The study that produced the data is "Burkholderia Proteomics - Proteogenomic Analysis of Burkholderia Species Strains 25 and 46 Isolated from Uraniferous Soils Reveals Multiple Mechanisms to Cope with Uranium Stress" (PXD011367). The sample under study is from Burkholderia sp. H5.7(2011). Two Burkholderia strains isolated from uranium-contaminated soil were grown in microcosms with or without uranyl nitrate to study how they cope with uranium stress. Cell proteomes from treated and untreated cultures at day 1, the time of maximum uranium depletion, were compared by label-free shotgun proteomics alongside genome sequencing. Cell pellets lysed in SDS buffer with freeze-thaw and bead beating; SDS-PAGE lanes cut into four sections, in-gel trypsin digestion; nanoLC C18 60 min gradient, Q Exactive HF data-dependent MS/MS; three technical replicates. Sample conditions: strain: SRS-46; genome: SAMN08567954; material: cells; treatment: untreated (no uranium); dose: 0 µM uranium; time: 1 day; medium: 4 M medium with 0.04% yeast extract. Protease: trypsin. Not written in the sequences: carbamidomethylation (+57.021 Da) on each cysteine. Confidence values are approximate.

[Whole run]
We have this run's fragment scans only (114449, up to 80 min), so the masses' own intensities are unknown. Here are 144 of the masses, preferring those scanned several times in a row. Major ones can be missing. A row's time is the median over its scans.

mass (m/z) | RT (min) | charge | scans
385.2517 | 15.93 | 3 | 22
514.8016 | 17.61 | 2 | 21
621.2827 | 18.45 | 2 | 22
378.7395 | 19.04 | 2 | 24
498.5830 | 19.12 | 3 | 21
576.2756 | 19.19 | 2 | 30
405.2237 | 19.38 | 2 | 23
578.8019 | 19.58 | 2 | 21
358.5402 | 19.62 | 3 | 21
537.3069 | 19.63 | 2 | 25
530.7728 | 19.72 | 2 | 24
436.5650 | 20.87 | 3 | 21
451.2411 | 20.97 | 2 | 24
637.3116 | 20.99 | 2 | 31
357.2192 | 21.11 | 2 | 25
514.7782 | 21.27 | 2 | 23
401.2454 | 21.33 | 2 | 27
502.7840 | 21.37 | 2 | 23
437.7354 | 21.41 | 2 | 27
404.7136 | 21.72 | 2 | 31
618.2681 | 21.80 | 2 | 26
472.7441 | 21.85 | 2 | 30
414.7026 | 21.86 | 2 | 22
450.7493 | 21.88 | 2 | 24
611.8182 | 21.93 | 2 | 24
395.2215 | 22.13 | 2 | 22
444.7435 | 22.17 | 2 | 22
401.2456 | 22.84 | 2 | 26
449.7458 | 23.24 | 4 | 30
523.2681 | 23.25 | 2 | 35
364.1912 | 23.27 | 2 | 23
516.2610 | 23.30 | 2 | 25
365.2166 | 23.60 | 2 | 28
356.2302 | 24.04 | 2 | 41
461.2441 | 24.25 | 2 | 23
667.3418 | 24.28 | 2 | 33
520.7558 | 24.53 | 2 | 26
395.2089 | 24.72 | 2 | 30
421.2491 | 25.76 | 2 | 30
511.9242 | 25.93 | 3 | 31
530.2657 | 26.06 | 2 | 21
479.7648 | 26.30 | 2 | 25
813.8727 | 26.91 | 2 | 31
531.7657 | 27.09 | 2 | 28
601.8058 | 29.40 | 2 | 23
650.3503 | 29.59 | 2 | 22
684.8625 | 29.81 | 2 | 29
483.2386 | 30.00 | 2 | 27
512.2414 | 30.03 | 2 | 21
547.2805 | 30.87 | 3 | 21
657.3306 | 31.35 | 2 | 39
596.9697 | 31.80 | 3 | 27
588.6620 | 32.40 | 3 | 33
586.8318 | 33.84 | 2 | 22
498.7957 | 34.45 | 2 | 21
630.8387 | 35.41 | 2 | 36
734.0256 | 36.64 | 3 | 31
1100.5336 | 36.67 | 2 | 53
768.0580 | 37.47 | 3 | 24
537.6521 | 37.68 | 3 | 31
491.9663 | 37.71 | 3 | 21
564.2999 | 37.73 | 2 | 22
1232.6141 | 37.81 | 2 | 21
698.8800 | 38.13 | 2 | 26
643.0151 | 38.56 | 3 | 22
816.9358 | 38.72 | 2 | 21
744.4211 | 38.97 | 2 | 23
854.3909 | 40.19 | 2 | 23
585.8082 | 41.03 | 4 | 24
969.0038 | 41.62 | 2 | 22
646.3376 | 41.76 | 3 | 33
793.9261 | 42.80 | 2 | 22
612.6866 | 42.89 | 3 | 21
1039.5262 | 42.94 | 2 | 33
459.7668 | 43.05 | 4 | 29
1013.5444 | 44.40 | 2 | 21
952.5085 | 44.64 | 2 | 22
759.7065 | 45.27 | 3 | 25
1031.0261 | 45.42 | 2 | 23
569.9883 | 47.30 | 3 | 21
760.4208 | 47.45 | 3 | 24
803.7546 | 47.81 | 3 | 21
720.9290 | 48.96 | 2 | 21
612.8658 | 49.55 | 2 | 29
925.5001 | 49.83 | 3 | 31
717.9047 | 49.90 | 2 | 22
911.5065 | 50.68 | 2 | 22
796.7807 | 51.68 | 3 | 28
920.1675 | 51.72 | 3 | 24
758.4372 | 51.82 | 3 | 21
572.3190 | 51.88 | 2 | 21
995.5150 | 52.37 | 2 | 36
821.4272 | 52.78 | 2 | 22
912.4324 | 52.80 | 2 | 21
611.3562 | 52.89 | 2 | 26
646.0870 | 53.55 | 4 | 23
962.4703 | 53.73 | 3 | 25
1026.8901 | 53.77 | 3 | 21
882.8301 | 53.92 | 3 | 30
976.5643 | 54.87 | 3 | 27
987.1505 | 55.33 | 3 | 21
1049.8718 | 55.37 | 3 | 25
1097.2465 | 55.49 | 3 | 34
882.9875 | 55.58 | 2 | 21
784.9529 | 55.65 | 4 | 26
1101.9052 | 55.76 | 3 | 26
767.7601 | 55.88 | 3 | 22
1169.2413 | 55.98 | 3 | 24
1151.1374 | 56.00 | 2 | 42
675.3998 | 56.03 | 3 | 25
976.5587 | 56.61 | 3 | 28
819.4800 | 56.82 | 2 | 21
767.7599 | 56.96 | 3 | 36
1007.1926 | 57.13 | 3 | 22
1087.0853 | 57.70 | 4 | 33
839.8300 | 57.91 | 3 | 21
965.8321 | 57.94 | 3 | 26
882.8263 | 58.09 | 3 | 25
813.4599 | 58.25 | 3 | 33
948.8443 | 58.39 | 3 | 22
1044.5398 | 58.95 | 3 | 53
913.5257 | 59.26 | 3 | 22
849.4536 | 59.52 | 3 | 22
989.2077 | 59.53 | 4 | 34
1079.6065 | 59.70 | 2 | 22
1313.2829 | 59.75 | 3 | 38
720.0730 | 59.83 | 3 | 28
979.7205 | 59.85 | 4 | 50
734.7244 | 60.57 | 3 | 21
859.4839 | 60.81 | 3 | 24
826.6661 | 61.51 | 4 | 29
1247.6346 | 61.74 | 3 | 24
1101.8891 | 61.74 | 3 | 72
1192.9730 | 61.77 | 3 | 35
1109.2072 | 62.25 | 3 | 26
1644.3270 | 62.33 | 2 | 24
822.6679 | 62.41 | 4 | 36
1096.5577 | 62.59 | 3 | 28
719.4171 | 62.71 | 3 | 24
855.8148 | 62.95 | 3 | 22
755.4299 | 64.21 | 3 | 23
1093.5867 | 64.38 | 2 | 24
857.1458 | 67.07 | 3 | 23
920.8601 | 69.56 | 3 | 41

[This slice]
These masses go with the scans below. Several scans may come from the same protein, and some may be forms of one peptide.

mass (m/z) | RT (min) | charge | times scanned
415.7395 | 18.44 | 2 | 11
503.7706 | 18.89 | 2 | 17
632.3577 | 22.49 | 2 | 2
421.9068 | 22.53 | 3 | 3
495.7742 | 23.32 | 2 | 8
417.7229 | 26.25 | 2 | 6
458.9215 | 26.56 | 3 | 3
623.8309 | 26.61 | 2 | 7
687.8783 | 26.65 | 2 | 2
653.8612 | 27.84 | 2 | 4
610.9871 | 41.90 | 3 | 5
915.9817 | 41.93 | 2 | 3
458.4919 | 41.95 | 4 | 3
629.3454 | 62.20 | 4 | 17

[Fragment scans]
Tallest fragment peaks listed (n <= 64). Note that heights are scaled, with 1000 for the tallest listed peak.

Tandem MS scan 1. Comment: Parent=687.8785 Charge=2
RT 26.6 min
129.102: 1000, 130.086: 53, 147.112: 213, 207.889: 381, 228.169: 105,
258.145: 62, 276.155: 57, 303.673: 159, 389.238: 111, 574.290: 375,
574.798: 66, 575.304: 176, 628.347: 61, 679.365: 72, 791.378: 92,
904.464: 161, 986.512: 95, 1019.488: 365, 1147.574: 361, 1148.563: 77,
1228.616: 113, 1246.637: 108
ID: KVKDLTDADLEK 0.99
From: Small ribosomal subunit protein uS13 (rpsM, A0A0J5ZC00, Burkholderia cepacia)
Annotation: 147.11 (y_1) | 276.16 (y_2) | 389.24 (y_3) | 575.30 (y_5) | 791.38 (y_7) | 904.46 (y_8) | 1019.49 (y_9) | 1147.57 (y_10) | 574.29 (y_10^2) | 1246.64 (y_11) | 228.17 (b_2) | 986.51 (b_9) | 129.10 (y_1-H2O) | 130.09 (y_1-NH3) | 258.15 (y_2-H2O) | 679.37 (parent-NH3^2)

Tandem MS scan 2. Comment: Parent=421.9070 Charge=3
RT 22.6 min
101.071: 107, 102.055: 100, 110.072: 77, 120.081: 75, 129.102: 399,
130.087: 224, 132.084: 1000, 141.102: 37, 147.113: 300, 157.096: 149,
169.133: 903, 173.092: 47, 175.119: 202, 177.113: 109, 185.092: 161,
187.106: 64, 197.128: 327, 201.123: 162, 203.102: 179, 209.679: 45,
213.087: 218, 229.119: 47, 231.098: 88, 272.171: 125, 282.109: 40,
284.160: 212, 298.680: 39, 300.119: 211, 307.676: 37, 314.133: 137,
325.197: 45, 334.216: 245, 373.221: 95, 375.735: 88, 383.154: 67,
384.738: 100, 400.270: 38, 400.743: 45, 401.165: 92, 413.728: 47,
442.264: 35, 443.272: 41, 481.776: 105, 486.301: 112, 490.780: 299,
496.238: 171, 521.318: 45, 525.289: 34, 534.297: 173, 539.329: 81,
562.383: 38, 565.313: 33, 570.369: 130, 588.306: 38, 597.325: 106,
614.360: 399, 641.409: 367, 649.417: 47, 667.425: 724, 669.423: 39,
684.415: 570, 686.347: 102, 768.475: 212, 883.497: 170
ID: PVSPDTPARPVK 0.99
From: DUF427 domain-containing protein (JAO13_04035, A0A8I1APX3, Burkholderia cepacia)
Annotation: 147.11 (y_1) | 570.37 (y_5) | 667.43 (y_6) | 334.22 (y_6^2) | 768.48 (y_7) | 384.74 (y_7^2) | 883.50 (y_8) | 490.78 (y_9^2) | 534.30 (y_10^2) | 197.13 (b_2) | 284.16 (b_3) | 496.24 (b_5) | 129.10 (y_1-H2O) | 130.09 (y_1-NH3) | 375.74 (y_7-H2O^2) | 481.78 (y_9-H2O^2) | 525.29 (y_10-H2O^2) | 169.13 (a_2) | 157.10 (SP-CO internal) | 185.09 (SP internal) | 187.11 (VS internal) | 213.09 (PD internal) | 282.11 (SPD-H2O internal) | 300.12 (SPD internal) | 314.13 (PDT internal) | 325.20 (PAR internal) | 401.17 (SPDT internal) | 521.32 (PARPV internal)

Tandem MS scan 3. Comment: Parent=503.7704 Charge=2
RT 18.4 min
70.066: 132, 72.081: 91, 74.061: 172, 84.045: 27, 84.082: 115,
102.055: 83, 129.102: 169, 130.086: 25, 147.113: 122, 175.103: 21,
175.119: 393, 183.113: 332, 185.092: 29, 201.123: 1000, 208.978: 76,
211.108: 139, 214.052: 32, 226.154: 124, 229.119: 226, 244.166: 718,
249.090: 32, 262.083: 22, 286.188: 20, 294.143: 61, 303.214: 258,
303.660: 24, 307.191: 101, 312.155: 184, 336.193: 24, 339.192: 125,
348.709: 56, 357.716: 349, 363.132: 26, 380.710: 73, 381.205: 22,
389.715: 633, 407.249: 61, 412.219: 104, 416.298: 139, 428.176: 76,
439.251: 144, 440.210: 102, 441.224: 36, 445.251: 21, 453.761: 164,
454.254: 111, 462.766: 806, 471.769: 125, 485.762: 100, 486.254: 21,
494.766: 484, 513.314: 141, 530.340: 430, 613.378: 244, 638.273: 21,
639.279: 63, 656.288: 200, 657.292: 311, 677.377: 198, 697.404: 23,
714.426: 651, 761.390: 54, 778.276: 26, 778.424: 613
ID: EVTM[Oxidation]NIKR 0.99
From: Small ribosomal subunit protein uS13 (rpsM, A0A0J5ZC00, Burkholderia cepacia)
Annotation: 175.12 (y_1) | 303.21 (y_2) | 416.30 (y_3) | 530.34 (y_4) | 677.38 (y_5) | 339.19 (y_5^2) | 778.42 (y_6) | 389.72 (y_6^2) | 439.25 (y_7^2) | 229.12 (b_2) | 286.19 (y_2-NH3) | 513.31 (y_4-NH3) | 613.38 (y_5-CH4SO) | 307.19 (y_5-CH4SO^2) | 714.43 (y_6-CH4SO) | 357.72 (y_6-CH4SO^2) | 380.71 (y_6-H2O^2) | 381.21 (y_6-NH3^2) | 407.25 (y_7-CH4SO^2) | 211.11 (b_2-H2O) | 312.16 (b_3-H2O) | 102.06 (a_1) | 201.12 (a_2) | 471.77 (parent-CH4SO^2) | 494.77 (parent-H2O^2) | 249.09 (TM[Oxidation] internal) | 262.08 (M[Oxidation]N internal) | 363.13 (TM[Oxidation]N internal) | 72.08 (imm V) | 74.06 (imm T) | 84.05 (imm E-H2O) | 84.08 (imm K-NH3)

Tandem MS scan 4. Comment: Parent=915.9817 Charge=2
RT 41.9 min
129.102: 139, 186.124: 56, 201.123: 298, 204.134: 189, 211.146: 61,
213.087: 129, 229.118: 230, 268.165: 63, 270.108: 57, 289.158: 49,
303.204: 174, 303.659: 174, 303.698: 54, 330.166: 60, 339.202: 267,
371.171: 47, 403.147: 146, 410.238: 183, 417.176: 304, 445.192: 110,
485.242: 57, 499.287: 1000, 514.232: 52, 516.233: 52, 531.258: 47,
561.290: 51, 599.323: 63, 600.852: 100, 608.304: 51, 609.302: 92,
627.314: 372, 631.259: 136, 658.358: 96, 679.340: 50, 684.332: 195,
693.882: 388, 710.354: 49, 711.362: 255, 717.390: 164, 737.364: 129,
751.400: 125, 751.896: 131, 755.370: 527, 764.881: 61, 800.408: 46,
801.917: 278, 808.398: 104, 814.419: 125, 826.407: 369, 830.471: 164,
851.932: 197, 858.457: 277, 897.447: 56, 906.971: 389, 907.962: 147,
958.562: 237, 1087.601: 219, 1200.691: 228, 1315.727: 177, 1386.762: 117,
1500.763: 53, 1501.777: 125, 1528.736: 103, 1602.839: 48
ID: DLTDADLEKLREEVGK 0.99
From: Small ribosomal subunit protein uS13 (rpsM, A0A0J5ZC00, Burkholderia cepacia)
Annotation: 204.13 (y_2) | 303.20 (y_3) | 561.29 (y_5) | 717.39 (y_6) | 830.47 (y_7) | 958.56 (y_8) | 1087.60 (y_9) | 1200.69 (y_10) | 600.85 (y_10^2) | 1315.73 (y_11) | 658.36 (y_11^2) | 1386.76 (y_12) | 693.88 (y_12^2) | 1501.78 (y_13) | 751.40 (y_13^2) | 1602.84 (y_14) | 801.92 (y_14^2) | 858.46 (y_15^2) | 229.12 (b_2) | 330.17 (b_3) | 445.19 (b_4) | 516.23 (b_5) | 631.26 (b_6) | 1528.74 (b_13) | 764.88 (b_13^2) | 814.42 (b_14^2) | 129.10 (y_1-H2O) | 186.12 (y_2-H2O) | 627.31 (b_11-NH3^2) | 201.12 (a_2) | 1500.76 (a_13) | 906.97 (parent-H2O^2) | 403.15 (TDAD internal) | 751.90 (y_13^2 isotope)

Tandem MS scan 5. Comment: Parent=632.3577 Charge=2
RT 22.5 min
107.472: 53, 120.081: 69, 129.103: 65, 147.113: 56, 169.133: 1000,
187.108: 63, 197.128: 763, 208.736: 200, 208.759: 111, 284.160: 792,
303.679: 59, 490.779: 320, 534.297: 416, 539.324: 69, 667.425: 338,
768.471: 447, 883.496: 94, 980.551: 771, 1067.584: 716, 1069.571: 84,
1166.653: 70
Same neutral mass as scan 2, at another charge and at about the same time. The peaks in common include that scan's b_2, b_3, y_1, y_6, y_7, y_8, y_9^2 and y_10^2.
ID: PVSPDTPARPVK 0.99
From: DUF427 domain-containing protein (JAO13_04035, A0A8I1APX3, Burkholderia cepacia)
Annotation: 147.11 (y_1) | 667.43 (y_6) | 768.47 (y_7) | 883.50 (y_8) | 980.55 (y_9) | 490.78 (y_9^2) | 1067.58 (y_10) | 534.30 (y_10^2) | 1166.65 (y_11) | 197.13 (b_2) | 284.16 (b_3) | 129.10 (y_1-H2O) | 169.13 (a_2) | 187.11 (VS internal)

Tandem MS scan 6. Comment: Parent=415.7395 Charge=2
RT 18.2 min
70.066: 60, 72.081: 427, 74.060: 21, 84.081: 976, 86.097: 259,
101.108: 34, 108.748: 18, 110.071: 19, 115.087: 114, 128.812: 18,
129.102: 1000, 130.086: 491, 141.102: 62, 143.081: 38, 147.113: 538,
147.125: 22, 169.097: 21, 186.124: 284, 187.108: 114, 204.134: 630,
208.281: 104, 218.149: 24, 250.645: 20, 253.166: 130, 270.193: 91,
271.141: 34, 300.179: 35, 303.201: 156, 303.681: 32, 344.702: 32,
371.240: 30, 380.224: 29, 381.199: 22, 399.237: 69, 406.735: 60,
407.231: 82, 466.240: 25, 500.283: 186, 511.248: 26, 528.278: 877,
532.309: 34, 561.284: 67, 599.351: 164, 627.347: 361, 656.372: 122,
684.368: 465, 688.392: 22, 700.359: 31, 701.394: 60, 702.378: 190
Relative to scan 4, the neutral mass is about 1000.48 Da lighter. The peaks in common include that scan's y_2, y_3 and y_5.
ID: LREEVGK 0.99
From: Small ribosomal subunit protein uS13 (rpsM, A0A0J5ZC00, Burkholderia cepacia)
Annotation: 147.11 (y_1) | 204.13 (y_2) | 303.20 (y_3) | 561.28 (y_5) | 270.19 (b_2) | 399.24 (b_3) | 528.28 (b_4) | 627.35 (b_5) | 684.37 (b_6) | 129.10 (y_1-H2O) | 130.09 (y_1-NH3) | 186.12 (y_2-H2O) | 187.11 (y_2-NH3) | 700.36 (y_6-NH3) | 253.17 (b_2-NH3) | 511.25 (b_4-NH3) | 371.24 (a_3) | 500.28 (a_4) | 599.35 (a_5) | 656.37 (a_6) | 406.74 (parent-H2O^2) | 407.23 (parent-NH3^2) | 72.08 (imm V) | 84.08 (imm K-NH3) | 86.10 (imm L/I) | 101.11 (imm K)

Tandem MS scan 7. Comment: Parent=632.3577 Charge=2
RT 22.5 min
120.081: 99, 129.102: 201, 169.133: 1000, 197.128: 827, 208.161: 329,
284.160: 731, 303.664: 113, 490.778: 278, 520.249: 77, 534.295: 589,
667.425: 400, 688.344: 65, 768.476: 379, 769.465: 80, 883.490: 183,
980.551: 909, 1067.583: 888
The same precursor as scan 5 and at about the same time. The peaks in common include scan 5's b_2, b_3, y_6, y_7, y_9, y_9^2, y_10 and y_10^2.
ID: PVSPDTPARPVK 0.90
From: DUF427 domain-containing protein (JAO13_04035, A0A8I1APX3, Burkholderia cepacia)
Annotation: 667.43 (y_6) | 768.48 (y_7) | 980.55 (y_9) | 490.78 (y_9^2) | 1067.58 (y_10) | 534.30 (y_10^2) | 197.13 (b_2) | 284.16 (b_3) | 129.10 (y_1-H2O) | 169.13 (a_2)

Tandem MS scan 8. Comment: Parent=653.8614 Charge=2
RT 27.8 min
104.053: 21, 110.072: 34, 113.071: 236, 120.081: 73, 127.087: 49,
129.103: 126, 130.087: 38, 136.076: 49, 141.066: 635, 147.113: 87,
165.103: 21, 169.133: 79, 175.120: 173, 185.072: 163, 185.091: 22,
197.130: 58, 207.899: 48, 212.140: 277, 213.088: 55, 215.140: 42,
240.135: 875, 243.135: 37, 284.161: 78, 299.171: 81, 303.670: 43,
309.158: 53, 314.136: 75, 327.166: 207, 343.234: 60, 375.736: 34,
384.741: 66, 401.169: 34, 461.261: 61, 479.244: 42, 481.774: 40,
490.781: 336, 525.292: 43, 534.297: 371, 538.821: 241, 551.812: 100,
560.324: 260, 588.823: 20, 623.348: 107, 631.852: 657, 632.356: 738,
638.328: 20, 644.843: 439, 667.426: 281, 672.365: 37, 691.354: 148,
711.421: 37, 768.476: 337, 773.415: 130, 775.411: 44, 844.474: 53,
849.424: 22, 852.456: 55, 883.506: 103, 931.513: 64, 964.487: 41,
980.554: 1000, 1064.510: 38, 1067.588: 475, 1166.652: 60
Relative to scan 5, this peptide measures about 43.01 Da heavier. Recurring here: scan 5's y_6, y_7, y_8, y_9, y_9^2, y_10, y_10^2 and y_11. Shifted by that mass: that scan's b_2 to 240.14, b_3 to 327.17.
ID: [Carbamyl]-PVSPDTPARPVK 0.85
From: DUF427 domain-containing protein (JAO13_04035, A0A8I1APX3, Burkholderia cepacia)
Annotation: 147.11 (y_1) | 343.23 (y_3) | 667.43 (y_6) | 768.48 (y_7) | 384.74 (y_7^2) | 883.51 (y_8) | 980.55 (y_9) | 490.78 (y_9^2) | 1067.59 (y_10) | 534.30 (y_10^2) | 1166.65 (y_11) | 141.07 (b_1) | 240.14 (b_2) | 327.17 (b_3) | 964.49 (b_9) | 129.10 (y_1-H2O) | 130.09 (y_1-NH3) | 375.74 (y_7-H2O^2) | 481.77 (y_9-H2O^2) | 525.29 (y_10-H2O^2) | 309.16 (b_3-H2O) | 113.07 (a_1) | 212.14 (a_2) | 299.17 (a_3) | 169.13 (PV-CO internal) | 185.09 (SP internal) | 197.13 (PV internal) | 213.09 (PD internal) | 284.16 (VSP internal) | 314.14 (PDT internal) | 401.17 (SPDT internal) | 638.33 (PDTPAR internal)

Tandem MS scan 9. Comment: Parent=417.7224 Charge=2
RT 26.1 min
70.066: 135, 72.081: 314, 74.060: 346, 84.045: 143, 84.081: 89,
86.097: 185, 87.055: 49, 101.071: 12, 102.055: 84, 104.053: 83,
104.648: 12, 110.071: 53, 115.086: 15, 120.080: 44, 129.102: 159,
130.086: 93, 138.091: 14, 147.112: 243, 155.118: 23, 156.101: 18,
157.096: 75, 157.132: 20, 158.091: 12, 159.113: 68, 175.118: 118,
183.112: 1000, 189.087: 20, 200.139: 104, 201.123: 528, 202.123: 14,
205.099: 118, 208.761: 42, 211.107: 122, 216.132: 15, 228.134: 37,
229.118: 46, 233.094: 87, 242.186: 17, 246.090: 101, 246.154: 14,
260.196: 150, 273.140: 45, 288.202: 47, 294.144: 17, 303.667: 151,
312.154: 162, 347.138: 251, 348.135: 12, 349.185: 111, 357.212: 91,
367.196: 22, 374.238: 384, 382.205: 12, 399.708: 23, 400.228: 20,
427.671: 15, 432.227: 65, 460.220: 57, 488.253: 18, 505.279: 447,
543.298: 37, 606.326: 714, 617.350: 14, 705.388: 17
Relative to scan 3, the neutral mass is about 172.10 Da lighter. Recurring here: scan 3's b_2. Shifted by that mass, divided by the ion's charge: scan 3's y_5 to 505.28 (y_4 here), y_6 to 606.33 (y_5 here), y_6^2 to 303.67 (y_5^2 here).
ID: EVTMNIK 0.99
From: Small ribosomal subunit protein uS13 (rpsM, A0A0J5ZC00, Burkholderia cepacia)
Annotation: 147.11 (y_1) | 260.20 (y_2) | 374.24 (y_3) | 505.28 (y_4) | 606.33 (y_5) | 303.67 (y_5^2) | 705.39 (y_6) | 229.12 (b_2) | 129.10 (y_1-H2O) | 130.09 (y_1-NH3) | 242.19 (y_2-H2O) | 357.21 (y_3-NH3) | 488.25 (y_4-NH3) | 211.11 (b_2-H2O) | 312.15 (b_3-H2O) | 102.06 (a_1) | 201.12 (a_2) | 200.14 (NI-CO internal) | 205.10 (TM-CO internal) | 228.13 (NI internal) | 233.09 (TM internal) | 246.09 (MN internal) | 347.14 (TMN internal) | 460.22 (TMNI internal) | 72.08 (imm V) | 74.06 (imm T) | 84.05 (imm E-H2O) | 84.08 (imm K-NH3) | 86.10 (imm L/I) | 87.06 (imm N) | 104.05 (imm M)

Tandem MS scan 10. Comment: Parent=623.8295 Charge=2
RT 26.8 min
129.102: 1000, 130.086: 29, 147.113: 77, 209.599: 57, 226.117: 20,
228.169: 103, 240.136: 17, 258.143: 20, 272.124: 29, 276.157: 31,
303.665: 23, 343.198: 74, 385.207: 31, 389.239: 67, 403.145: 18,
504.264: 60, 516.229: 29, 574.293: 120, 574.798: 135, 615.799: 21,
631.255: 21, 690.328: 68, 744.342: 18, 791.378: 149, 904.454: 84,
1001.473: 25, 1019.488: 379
Against scan 1, this peptide measures about 128.10 Da lighter. The peaks in common include scan 1's y_1, y_2, y_3, y_7, y_8, y_9 and y_10^2.
ID: VKDLTDADLEK 0.99
From: Small ribosomal subunit protein uS13 (rpsM, A0A0J5ZC00, Burkholderia cepacia)
Annotation: 147.11 (y_1) | 276.16 (y_2) | 389.24 (y_3) | 504.26 (y_4) | 690.33 (y_6) | 791.38 (y_7) | 904.45 (y_8) | 1019.49 (y_9) | 574.29 (y_10^2) | 228.17 (b_2) | 343.20 (b_3) | 129.10 (y_1-H2O) | 130.09 (y_1-NH3) | 258.14 (y_2-H2O) | 1001.47 (y_9-H2O) | 403.15 (TDAD internal) | 574.80 (y_10^2 isotope)

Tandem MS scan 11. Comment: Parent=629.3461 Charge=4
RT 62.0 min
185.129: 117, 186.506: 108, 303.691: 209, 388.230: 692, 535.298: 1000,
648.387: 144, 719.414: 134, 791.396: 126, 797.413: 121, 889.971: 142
ID: IAGVNIPNHQHTEIGLTAIFGVGR 0.90
From: Small ribosomal subunit protein uS13 (rpsM, A0A0J5ZC00, Burkholderia cepacia)
Annotation: 388.23 (y_4) | 535.30 (y_5) | 648.39 (y_6) | 719.41 (y_7) | 185.13 (b_2) | 791.40 (b_15^2) | 889.97 (b_17-NH3^2)

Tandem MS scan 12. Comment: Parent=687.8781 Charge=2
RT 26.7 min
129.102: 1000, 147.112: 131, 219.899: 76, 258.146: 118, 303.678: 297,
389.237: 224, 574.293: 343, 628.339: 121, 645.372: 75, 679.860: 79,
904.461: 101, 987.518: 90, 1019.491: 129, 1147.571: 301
Same precursor as scan 1 and at about the same time. Shared peaks include that scan's y_1, y_3, y_8, y_9, y_10 and y_10^2.
ID: KVKDLTDADLEK 0.90
From: Small ribosomal subunit protein uS13 (rpsM, A0A0J5ZC00, Burkholderia cepacia)
Annotation: 147.11 (y_1) | 389.24 (y_3) | 904.46 (y_8) | 1019.49 (y_9) | 1147.57 (y_10) | 574.29 (y_10^2) | 129.10 (y_1-H2O) | 258.15 (y_2-H2O)

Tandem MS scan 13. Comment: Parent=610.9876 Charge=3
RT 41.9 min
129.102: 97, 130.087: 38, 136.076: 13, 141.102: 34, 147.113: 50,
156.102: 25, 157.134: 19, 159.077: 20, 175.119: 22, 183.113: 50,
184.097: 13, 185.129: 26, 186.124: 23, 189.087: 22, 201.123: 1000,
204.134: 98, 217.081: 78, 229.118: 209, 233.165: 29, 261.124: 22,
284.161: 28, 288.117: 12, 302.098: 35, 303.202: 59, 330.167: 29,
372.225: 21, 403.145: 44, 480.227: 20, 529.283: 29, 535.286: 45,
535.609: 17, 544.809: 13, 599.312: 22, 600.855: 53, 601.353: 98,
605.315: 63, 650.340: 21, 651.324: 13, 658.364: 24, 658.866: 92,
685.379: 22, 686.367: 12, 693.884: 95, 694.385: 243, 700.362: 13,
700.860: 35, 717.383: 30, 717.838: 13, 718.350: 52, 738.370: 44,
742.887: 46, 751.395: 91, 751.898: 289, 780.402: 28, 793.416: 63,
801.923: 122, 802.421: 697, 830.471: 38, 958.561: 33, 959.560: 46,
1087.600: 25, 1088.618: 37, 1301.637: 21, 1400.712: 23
Same neutral mass as scan 4, in a different charge state and at about the same time. The peaks in common include that scan's y_7, y_8, y_9, y_10^2, y_11^2, y_12^2, y_13^2 and y_14^2.
ID: DLTDADLEKLREEVGK 0.99
From: Small ribosomal subunit protein uS13 (rpsM, A0A0J5ZC00, Burkholderia cepacia)
Annotation: 147.11 (y_1) | 204.13 (y_2) | 303.20 (y_3) | 717.38 (y_6) | 830.47 (y_7) | 958.56 (y_8) | 1087.60 (y_9) | 600.86 (y_10^2) | 658.36 (y_11^2) | 693.88 (y_12^2) | 751.40 (y_13^2) | 801.92 (y_14^2) | 229.12 (b_2) | 330.17 (b_3) | 700.36 (b_12^2) | 129.10 (y_1-H2O) | 130.09 (y_1-NH3) | 186.12 (y_2-H2O) | 685.38 (y_12-NH3^2) | 742.89 (y_13-NH3^2) | 793.42 (y_14-NH3^2) | 201.12 (a_2) | 605.32 (parent-NH3^3) | 189.09 (TD-CO internal) | 217.08 (TD internal) | 288.12 (TDA internal) | 302.10 (DAD internal) | 403.15 (TDAD internal)

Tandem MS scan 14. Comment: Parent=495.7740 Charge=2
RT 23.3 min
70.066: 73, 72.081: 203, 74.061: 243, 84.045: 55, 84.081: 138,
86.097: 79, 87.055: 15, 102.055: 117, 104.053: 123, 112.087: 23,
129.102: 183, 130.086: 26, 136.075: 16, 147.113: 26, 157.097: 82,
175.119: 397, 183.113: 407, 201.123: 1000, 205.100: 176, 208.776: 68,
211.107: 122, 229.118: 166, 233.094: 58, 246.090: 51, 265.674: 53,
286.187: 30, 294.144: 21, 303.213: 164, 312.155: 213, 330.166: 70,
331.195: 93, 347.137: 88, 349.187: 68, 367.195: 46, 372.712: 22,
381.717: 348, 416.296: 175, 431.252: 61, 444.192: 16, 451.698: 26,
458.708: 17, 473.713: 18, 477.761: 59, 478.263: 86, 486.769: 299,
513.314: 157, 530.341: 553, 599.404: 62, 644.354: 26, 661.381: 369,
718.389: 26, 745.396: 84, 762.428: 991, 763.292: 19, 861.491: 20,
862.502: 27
Against scan 3, the neutral mass is about 15.99 Da lighter. Recurring here: scan 3's b_2, y_1, y_2, y_3 and y_4. Moved by the same mass, divided by the ion's charge: that scan's y_5 to 661.38, y_5^2 to 331.20, y_6 to 762.43, y_6^2 to 381.72, y_7^2 to 431.25.
ID: EVTMNIKR 0.99
From: Small ribosomal subunit protein uS13 (rpsM, A0A0J5ZC00, Burkholderia cepacia)
Annotation: 175.12 (y_1) | 303.21 (y_2) | 416.30 (y_3) | 530.34 (y_4) | 265.67 (y_4^2) | 661.38 (y_5) | 331.20 (y_5^2) | 762.43 (y_6) | 381.72 (y_6^2) | 861.49 (y_7) | 431.25 (y_7^2) | 229.12 (b_2) | 330.17 (b_3) | 286.19 (y_2-NH3) | 513.31 (y_4-NH3) | 644.35 (y_5-NH3) | 745.40 (y_6-NH3) | 372.71 (y_6-H2O^2) | 211.11 (b_2-H2O) | 312.16 (b_3-H2O) | 102.06 (a_1) | 201.12 (a_2) | 486.77 (parent-H2O^2) | 205.10 (TM-CO internal) | 233.09 (TM internal) | 246.09 (MN internal) | 347.14 (TMN internal) | 72.08 (imm V) | 74.06 (imm T) | 84.05 (imm E-H2O) | 84.08 (imm K-NH3) | 86.10 (imm L/I) | 87.06 (imm N) | 104.05 (imm M) | 112.09 (imm R-NH3)

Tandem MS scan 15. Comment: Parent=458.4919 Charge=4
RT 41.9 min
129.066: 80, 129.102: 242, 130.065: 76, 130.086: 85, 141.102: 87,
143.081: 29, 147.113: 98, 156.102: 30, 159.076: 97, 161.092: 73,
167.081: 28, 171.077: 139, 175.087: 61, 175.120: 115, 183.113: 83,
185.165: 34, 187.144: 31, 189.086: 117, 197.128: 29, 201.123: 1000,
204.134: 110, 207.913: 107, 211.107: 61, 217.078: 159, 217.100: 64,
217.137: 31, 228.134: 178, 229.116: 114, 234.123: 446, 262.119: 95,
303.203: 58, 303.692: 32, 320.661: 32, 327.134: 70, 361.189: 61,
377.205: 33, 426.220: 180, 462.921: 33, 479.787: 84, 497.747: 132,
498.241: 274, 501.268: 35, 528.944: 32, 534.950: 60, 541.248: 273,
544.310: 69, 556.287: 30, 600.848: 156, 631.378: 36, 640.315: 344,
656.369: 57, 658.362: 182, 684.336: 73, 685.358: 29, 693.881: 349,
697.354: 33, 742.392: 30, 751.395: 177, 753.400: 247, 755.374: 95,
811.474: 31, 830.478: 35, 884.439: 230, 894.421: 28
Same neutral mass as scan 13, in a different charge state and at about the same time. Shared peaks include that scan's y_1, y_2, y_3, y_7, y_10^2, y_11^2, y_12^2 and y_13^2.
ID: DLTDADLEKLREEVGK 0.99
From: Small ribosomal subunit protein uS13 (rpsM, A0A0J5ZC00, Burkholderia cepacia)
Annotation: 147.11 (y_1) | 204.13 (y_2) | 303.20 (y_3) | 830.48 (y_7) | 479.79 (y_8^2) | 544.31 (y_9^2) | 600.85 (y_10^2) | 658.36 (y_11^2) | 693.88 (y_12^2) | 462.92 (y_12^3) | 751.40 (y_13^2) | 501.27 (y_13^3) | 534.95 (y_14^3) | 229.12 (b_2) | 129.10 (y_1-H2O) | 130.09 (y_1-NH3) | 685.36 (y_12-NH3^2) | 742.39 (y_13-H2O^2) | 211.11 (b_2-H2O) | 201.12 (a_2)
Likely interfering peptide: NFVQMLVDNHR/3 at m/z 458.23, with 175.12 (y_1) | 262.12 (b_2) | 361.19 (b_3) | 426.22 (y_3) | 541.25 (y_4) | 640.32 (y_5) | 753.40 (y_6) | 884.44 (y_7)

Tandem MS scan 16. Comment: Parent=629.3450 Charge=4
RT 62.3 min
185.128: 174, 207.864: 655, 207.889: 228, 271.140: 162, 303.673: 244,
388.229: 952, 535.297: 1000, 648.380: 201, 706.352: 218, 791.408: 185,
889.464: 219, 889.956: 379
Same precursor as scan 11 and at about the same time. The peaks in common include that scan's b_2, b_15^2, y_4, y_5 and y_6.
ID: IAGVNIPNHQHTEIGLTAIFGVGR 0.90
From: Small ribosomal subunit protein uS13 (rpsM, A0A0J5ZC00, Burkholderia cepacia)
Annotation: 388.23 (y_4) | 535.30 (y_5) | 648.38 (y_6) | 185.13 (b_2) | 706.35 (b_13^2) | 791.41 (b_15^2) | 889.46 (b_17-H2O^2) | 889.96 (b_17-NH3^2) | 271.14 (GVN internal)

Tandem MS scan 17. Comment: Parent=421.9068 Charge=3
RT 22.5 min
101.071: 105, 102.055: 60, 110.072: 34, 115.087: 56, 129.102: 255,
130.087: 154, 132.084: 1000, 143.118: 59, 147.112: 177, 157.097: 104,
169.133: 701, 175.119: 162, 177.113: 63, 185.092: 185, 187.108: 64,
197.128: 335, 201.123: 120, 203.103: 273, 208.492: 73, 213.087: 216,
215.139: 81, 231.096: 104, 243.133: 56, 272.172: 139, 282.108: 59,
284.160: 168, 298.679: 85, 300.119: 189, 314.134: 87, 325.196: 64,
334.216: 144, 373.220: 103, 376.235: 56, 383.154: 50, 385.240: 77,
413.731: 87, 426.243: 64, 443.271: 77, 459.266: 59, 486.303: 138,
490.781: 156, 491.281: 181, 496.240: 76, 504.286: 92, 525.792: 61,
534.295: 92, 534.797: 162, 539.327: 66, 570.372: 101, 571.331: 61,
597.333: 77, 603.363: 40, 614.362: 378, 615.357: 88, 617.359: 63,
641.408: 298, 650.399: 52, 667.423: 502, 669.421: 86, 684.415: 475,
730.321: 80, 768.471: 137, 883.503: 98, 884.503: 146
Same precursor as scan 2 and at about the same time. Recurring here: scan 2's y_1, y_5, y_6, y_6^2, y_7, y_8, y_9^2 and y_10^2.
ID: PVSPDTPARPVK 0.99
From: DUF427 domain-containing protein (JAO13_04035, A0A8I1APX3, Burkholderia cepacia)
Annotation: 147.11 (y_1) | 570.37 (y_5) | 667.42 (y_6) | 334.22 (y_6^2) | 768.47 (y_7) | 883.50 (y_8) | 490.78 (y_9^2) | 534.30 (y_10^2) | 197.13 (b_2) | 284.16 (b_3) | 496.24 (b_5) | 129.10 (y_1-H2O) | 130.09 (y_1-NH3) | 650.40 (y_6-NH3) | 169.13 (a_2) | 282.11 (SPD-H2O internal) | 300.12 (SPD internal) | 314.13 (PDT internal) | 325.20 (PAR internal) | 426.24 (TPAR internal) | 491.28 (y_9^2 isotope)

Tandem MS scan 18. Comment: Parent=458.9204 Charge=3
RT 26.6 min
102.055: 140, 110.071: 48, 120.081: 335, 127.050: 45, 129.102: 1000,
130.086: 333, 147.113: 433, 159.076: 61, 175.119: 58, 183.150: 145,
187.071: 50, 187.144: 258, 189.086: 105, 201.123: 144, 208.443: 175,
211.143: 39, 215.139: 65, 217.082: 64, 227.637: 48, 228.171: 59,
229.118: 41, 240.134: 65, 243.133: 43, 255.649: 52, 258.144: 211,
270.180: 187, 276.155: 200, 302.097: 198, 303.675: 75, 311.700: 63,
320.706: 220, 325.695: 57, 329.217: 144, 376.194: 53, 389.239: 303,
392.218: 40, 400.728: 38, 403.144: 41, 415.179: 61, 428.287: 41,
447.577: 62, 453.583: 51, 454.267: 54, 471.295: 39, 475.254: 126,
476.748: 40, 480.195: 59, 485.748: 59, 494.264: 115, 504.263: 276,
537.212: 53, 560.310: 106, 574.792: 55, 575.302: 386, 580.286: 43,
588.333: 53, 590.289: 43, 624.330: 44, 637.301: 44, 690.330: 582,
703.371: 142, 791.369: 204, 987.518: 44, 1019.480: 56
Same neutral mass as scan 12, in a different charge state and at about the same time. The peaks in common include scan 12's y_1, y_3 and y_9.
ID: KVKDLTDADLEK 0.99
From: Small ribosomal subunit protein uS13 (rpsM, A0A0J5ZC00, Burkholderia cepacia)
Annotation: 147.11 (y_1) | 276.16 (y_2) | 389.24 (y_3) | 504.26 (y_4) | 575.30 (y_5) | 690.33 (y_6) | 791.37 (y_7) | 1019.48 (y_9) | 228.17 (b_2) | 471.30 (b_4) | 400.73 (b_7^2) | 129.10 (y_1-H2O) | 130.09 (y_1-NH3) | 258.14 (y_2-H2O) | 211.14 (b_2-NH3) | 454.27 (b_4-NH3) | 227.64 (b_4-NH3^2) | 392.22 (b_7-NH3^2) | 302.10 (DAD internal) | 403.14 (TDAD internal) | 415.18 (DADL internal) | 102.06 (imm E)

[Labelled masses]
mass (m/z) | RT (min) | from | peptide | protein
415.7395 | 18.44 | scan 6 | LREEVGK | rpsM
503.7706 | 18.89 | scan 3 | EVTM[Oxidation]NIKR | rpsM
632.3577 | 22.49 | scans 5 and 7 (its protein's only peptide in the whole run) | PVSPDTPARPVK | DUF427 domain-containing protein (A0A8I1APX3) (rests on one peptide)
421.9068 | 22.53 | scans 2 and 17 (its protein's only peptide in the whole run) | PVSPDTPARPVK | DUF427 domain-containing protein (A0A8I1APX3) (rests on one peptide)
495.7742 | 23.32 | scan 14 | EVTMNIKR | rpsM
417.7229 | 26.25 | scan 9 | EVTMNIK | rpsM
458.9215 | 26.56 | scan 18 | KVKDLTDADLEK | rpsM
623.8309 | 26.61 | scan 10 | VKDLTDADLEK | rpsM
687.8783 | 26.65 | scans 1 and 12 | KVKDLTDADLEK | rpsM
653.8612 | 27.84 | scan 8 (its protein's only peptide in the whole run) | [Carbamyl]-PVSPDTPARPVK | DUF427 domain-containing protein (A0A8I1APX3) (rests on one peptide)
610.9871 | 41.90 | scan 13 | DLTDADLEKLREEVGK | rpsM
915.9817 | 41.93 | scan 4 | DLTDADLEKLREEVGK | rpsM
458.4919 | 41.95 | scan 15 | DLTDADLEKLREEVGK | rpsM
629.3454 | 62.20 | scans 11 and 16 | IAGVNIPNHQHTEIGLTAIFGVGR | rpsM

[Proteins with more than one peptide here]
- Scans 1, 3, 4, 6, 9, 10, 11, 12, 13, 14, 15, 16 and 18: 7 peptides of Small ribosomal subunit protein uS13 (rpsM, A0A0J5ZC00, Burkholderia cepacia). These scans cover residues 4-27, 44-62 and 72-79 of its 121 residues.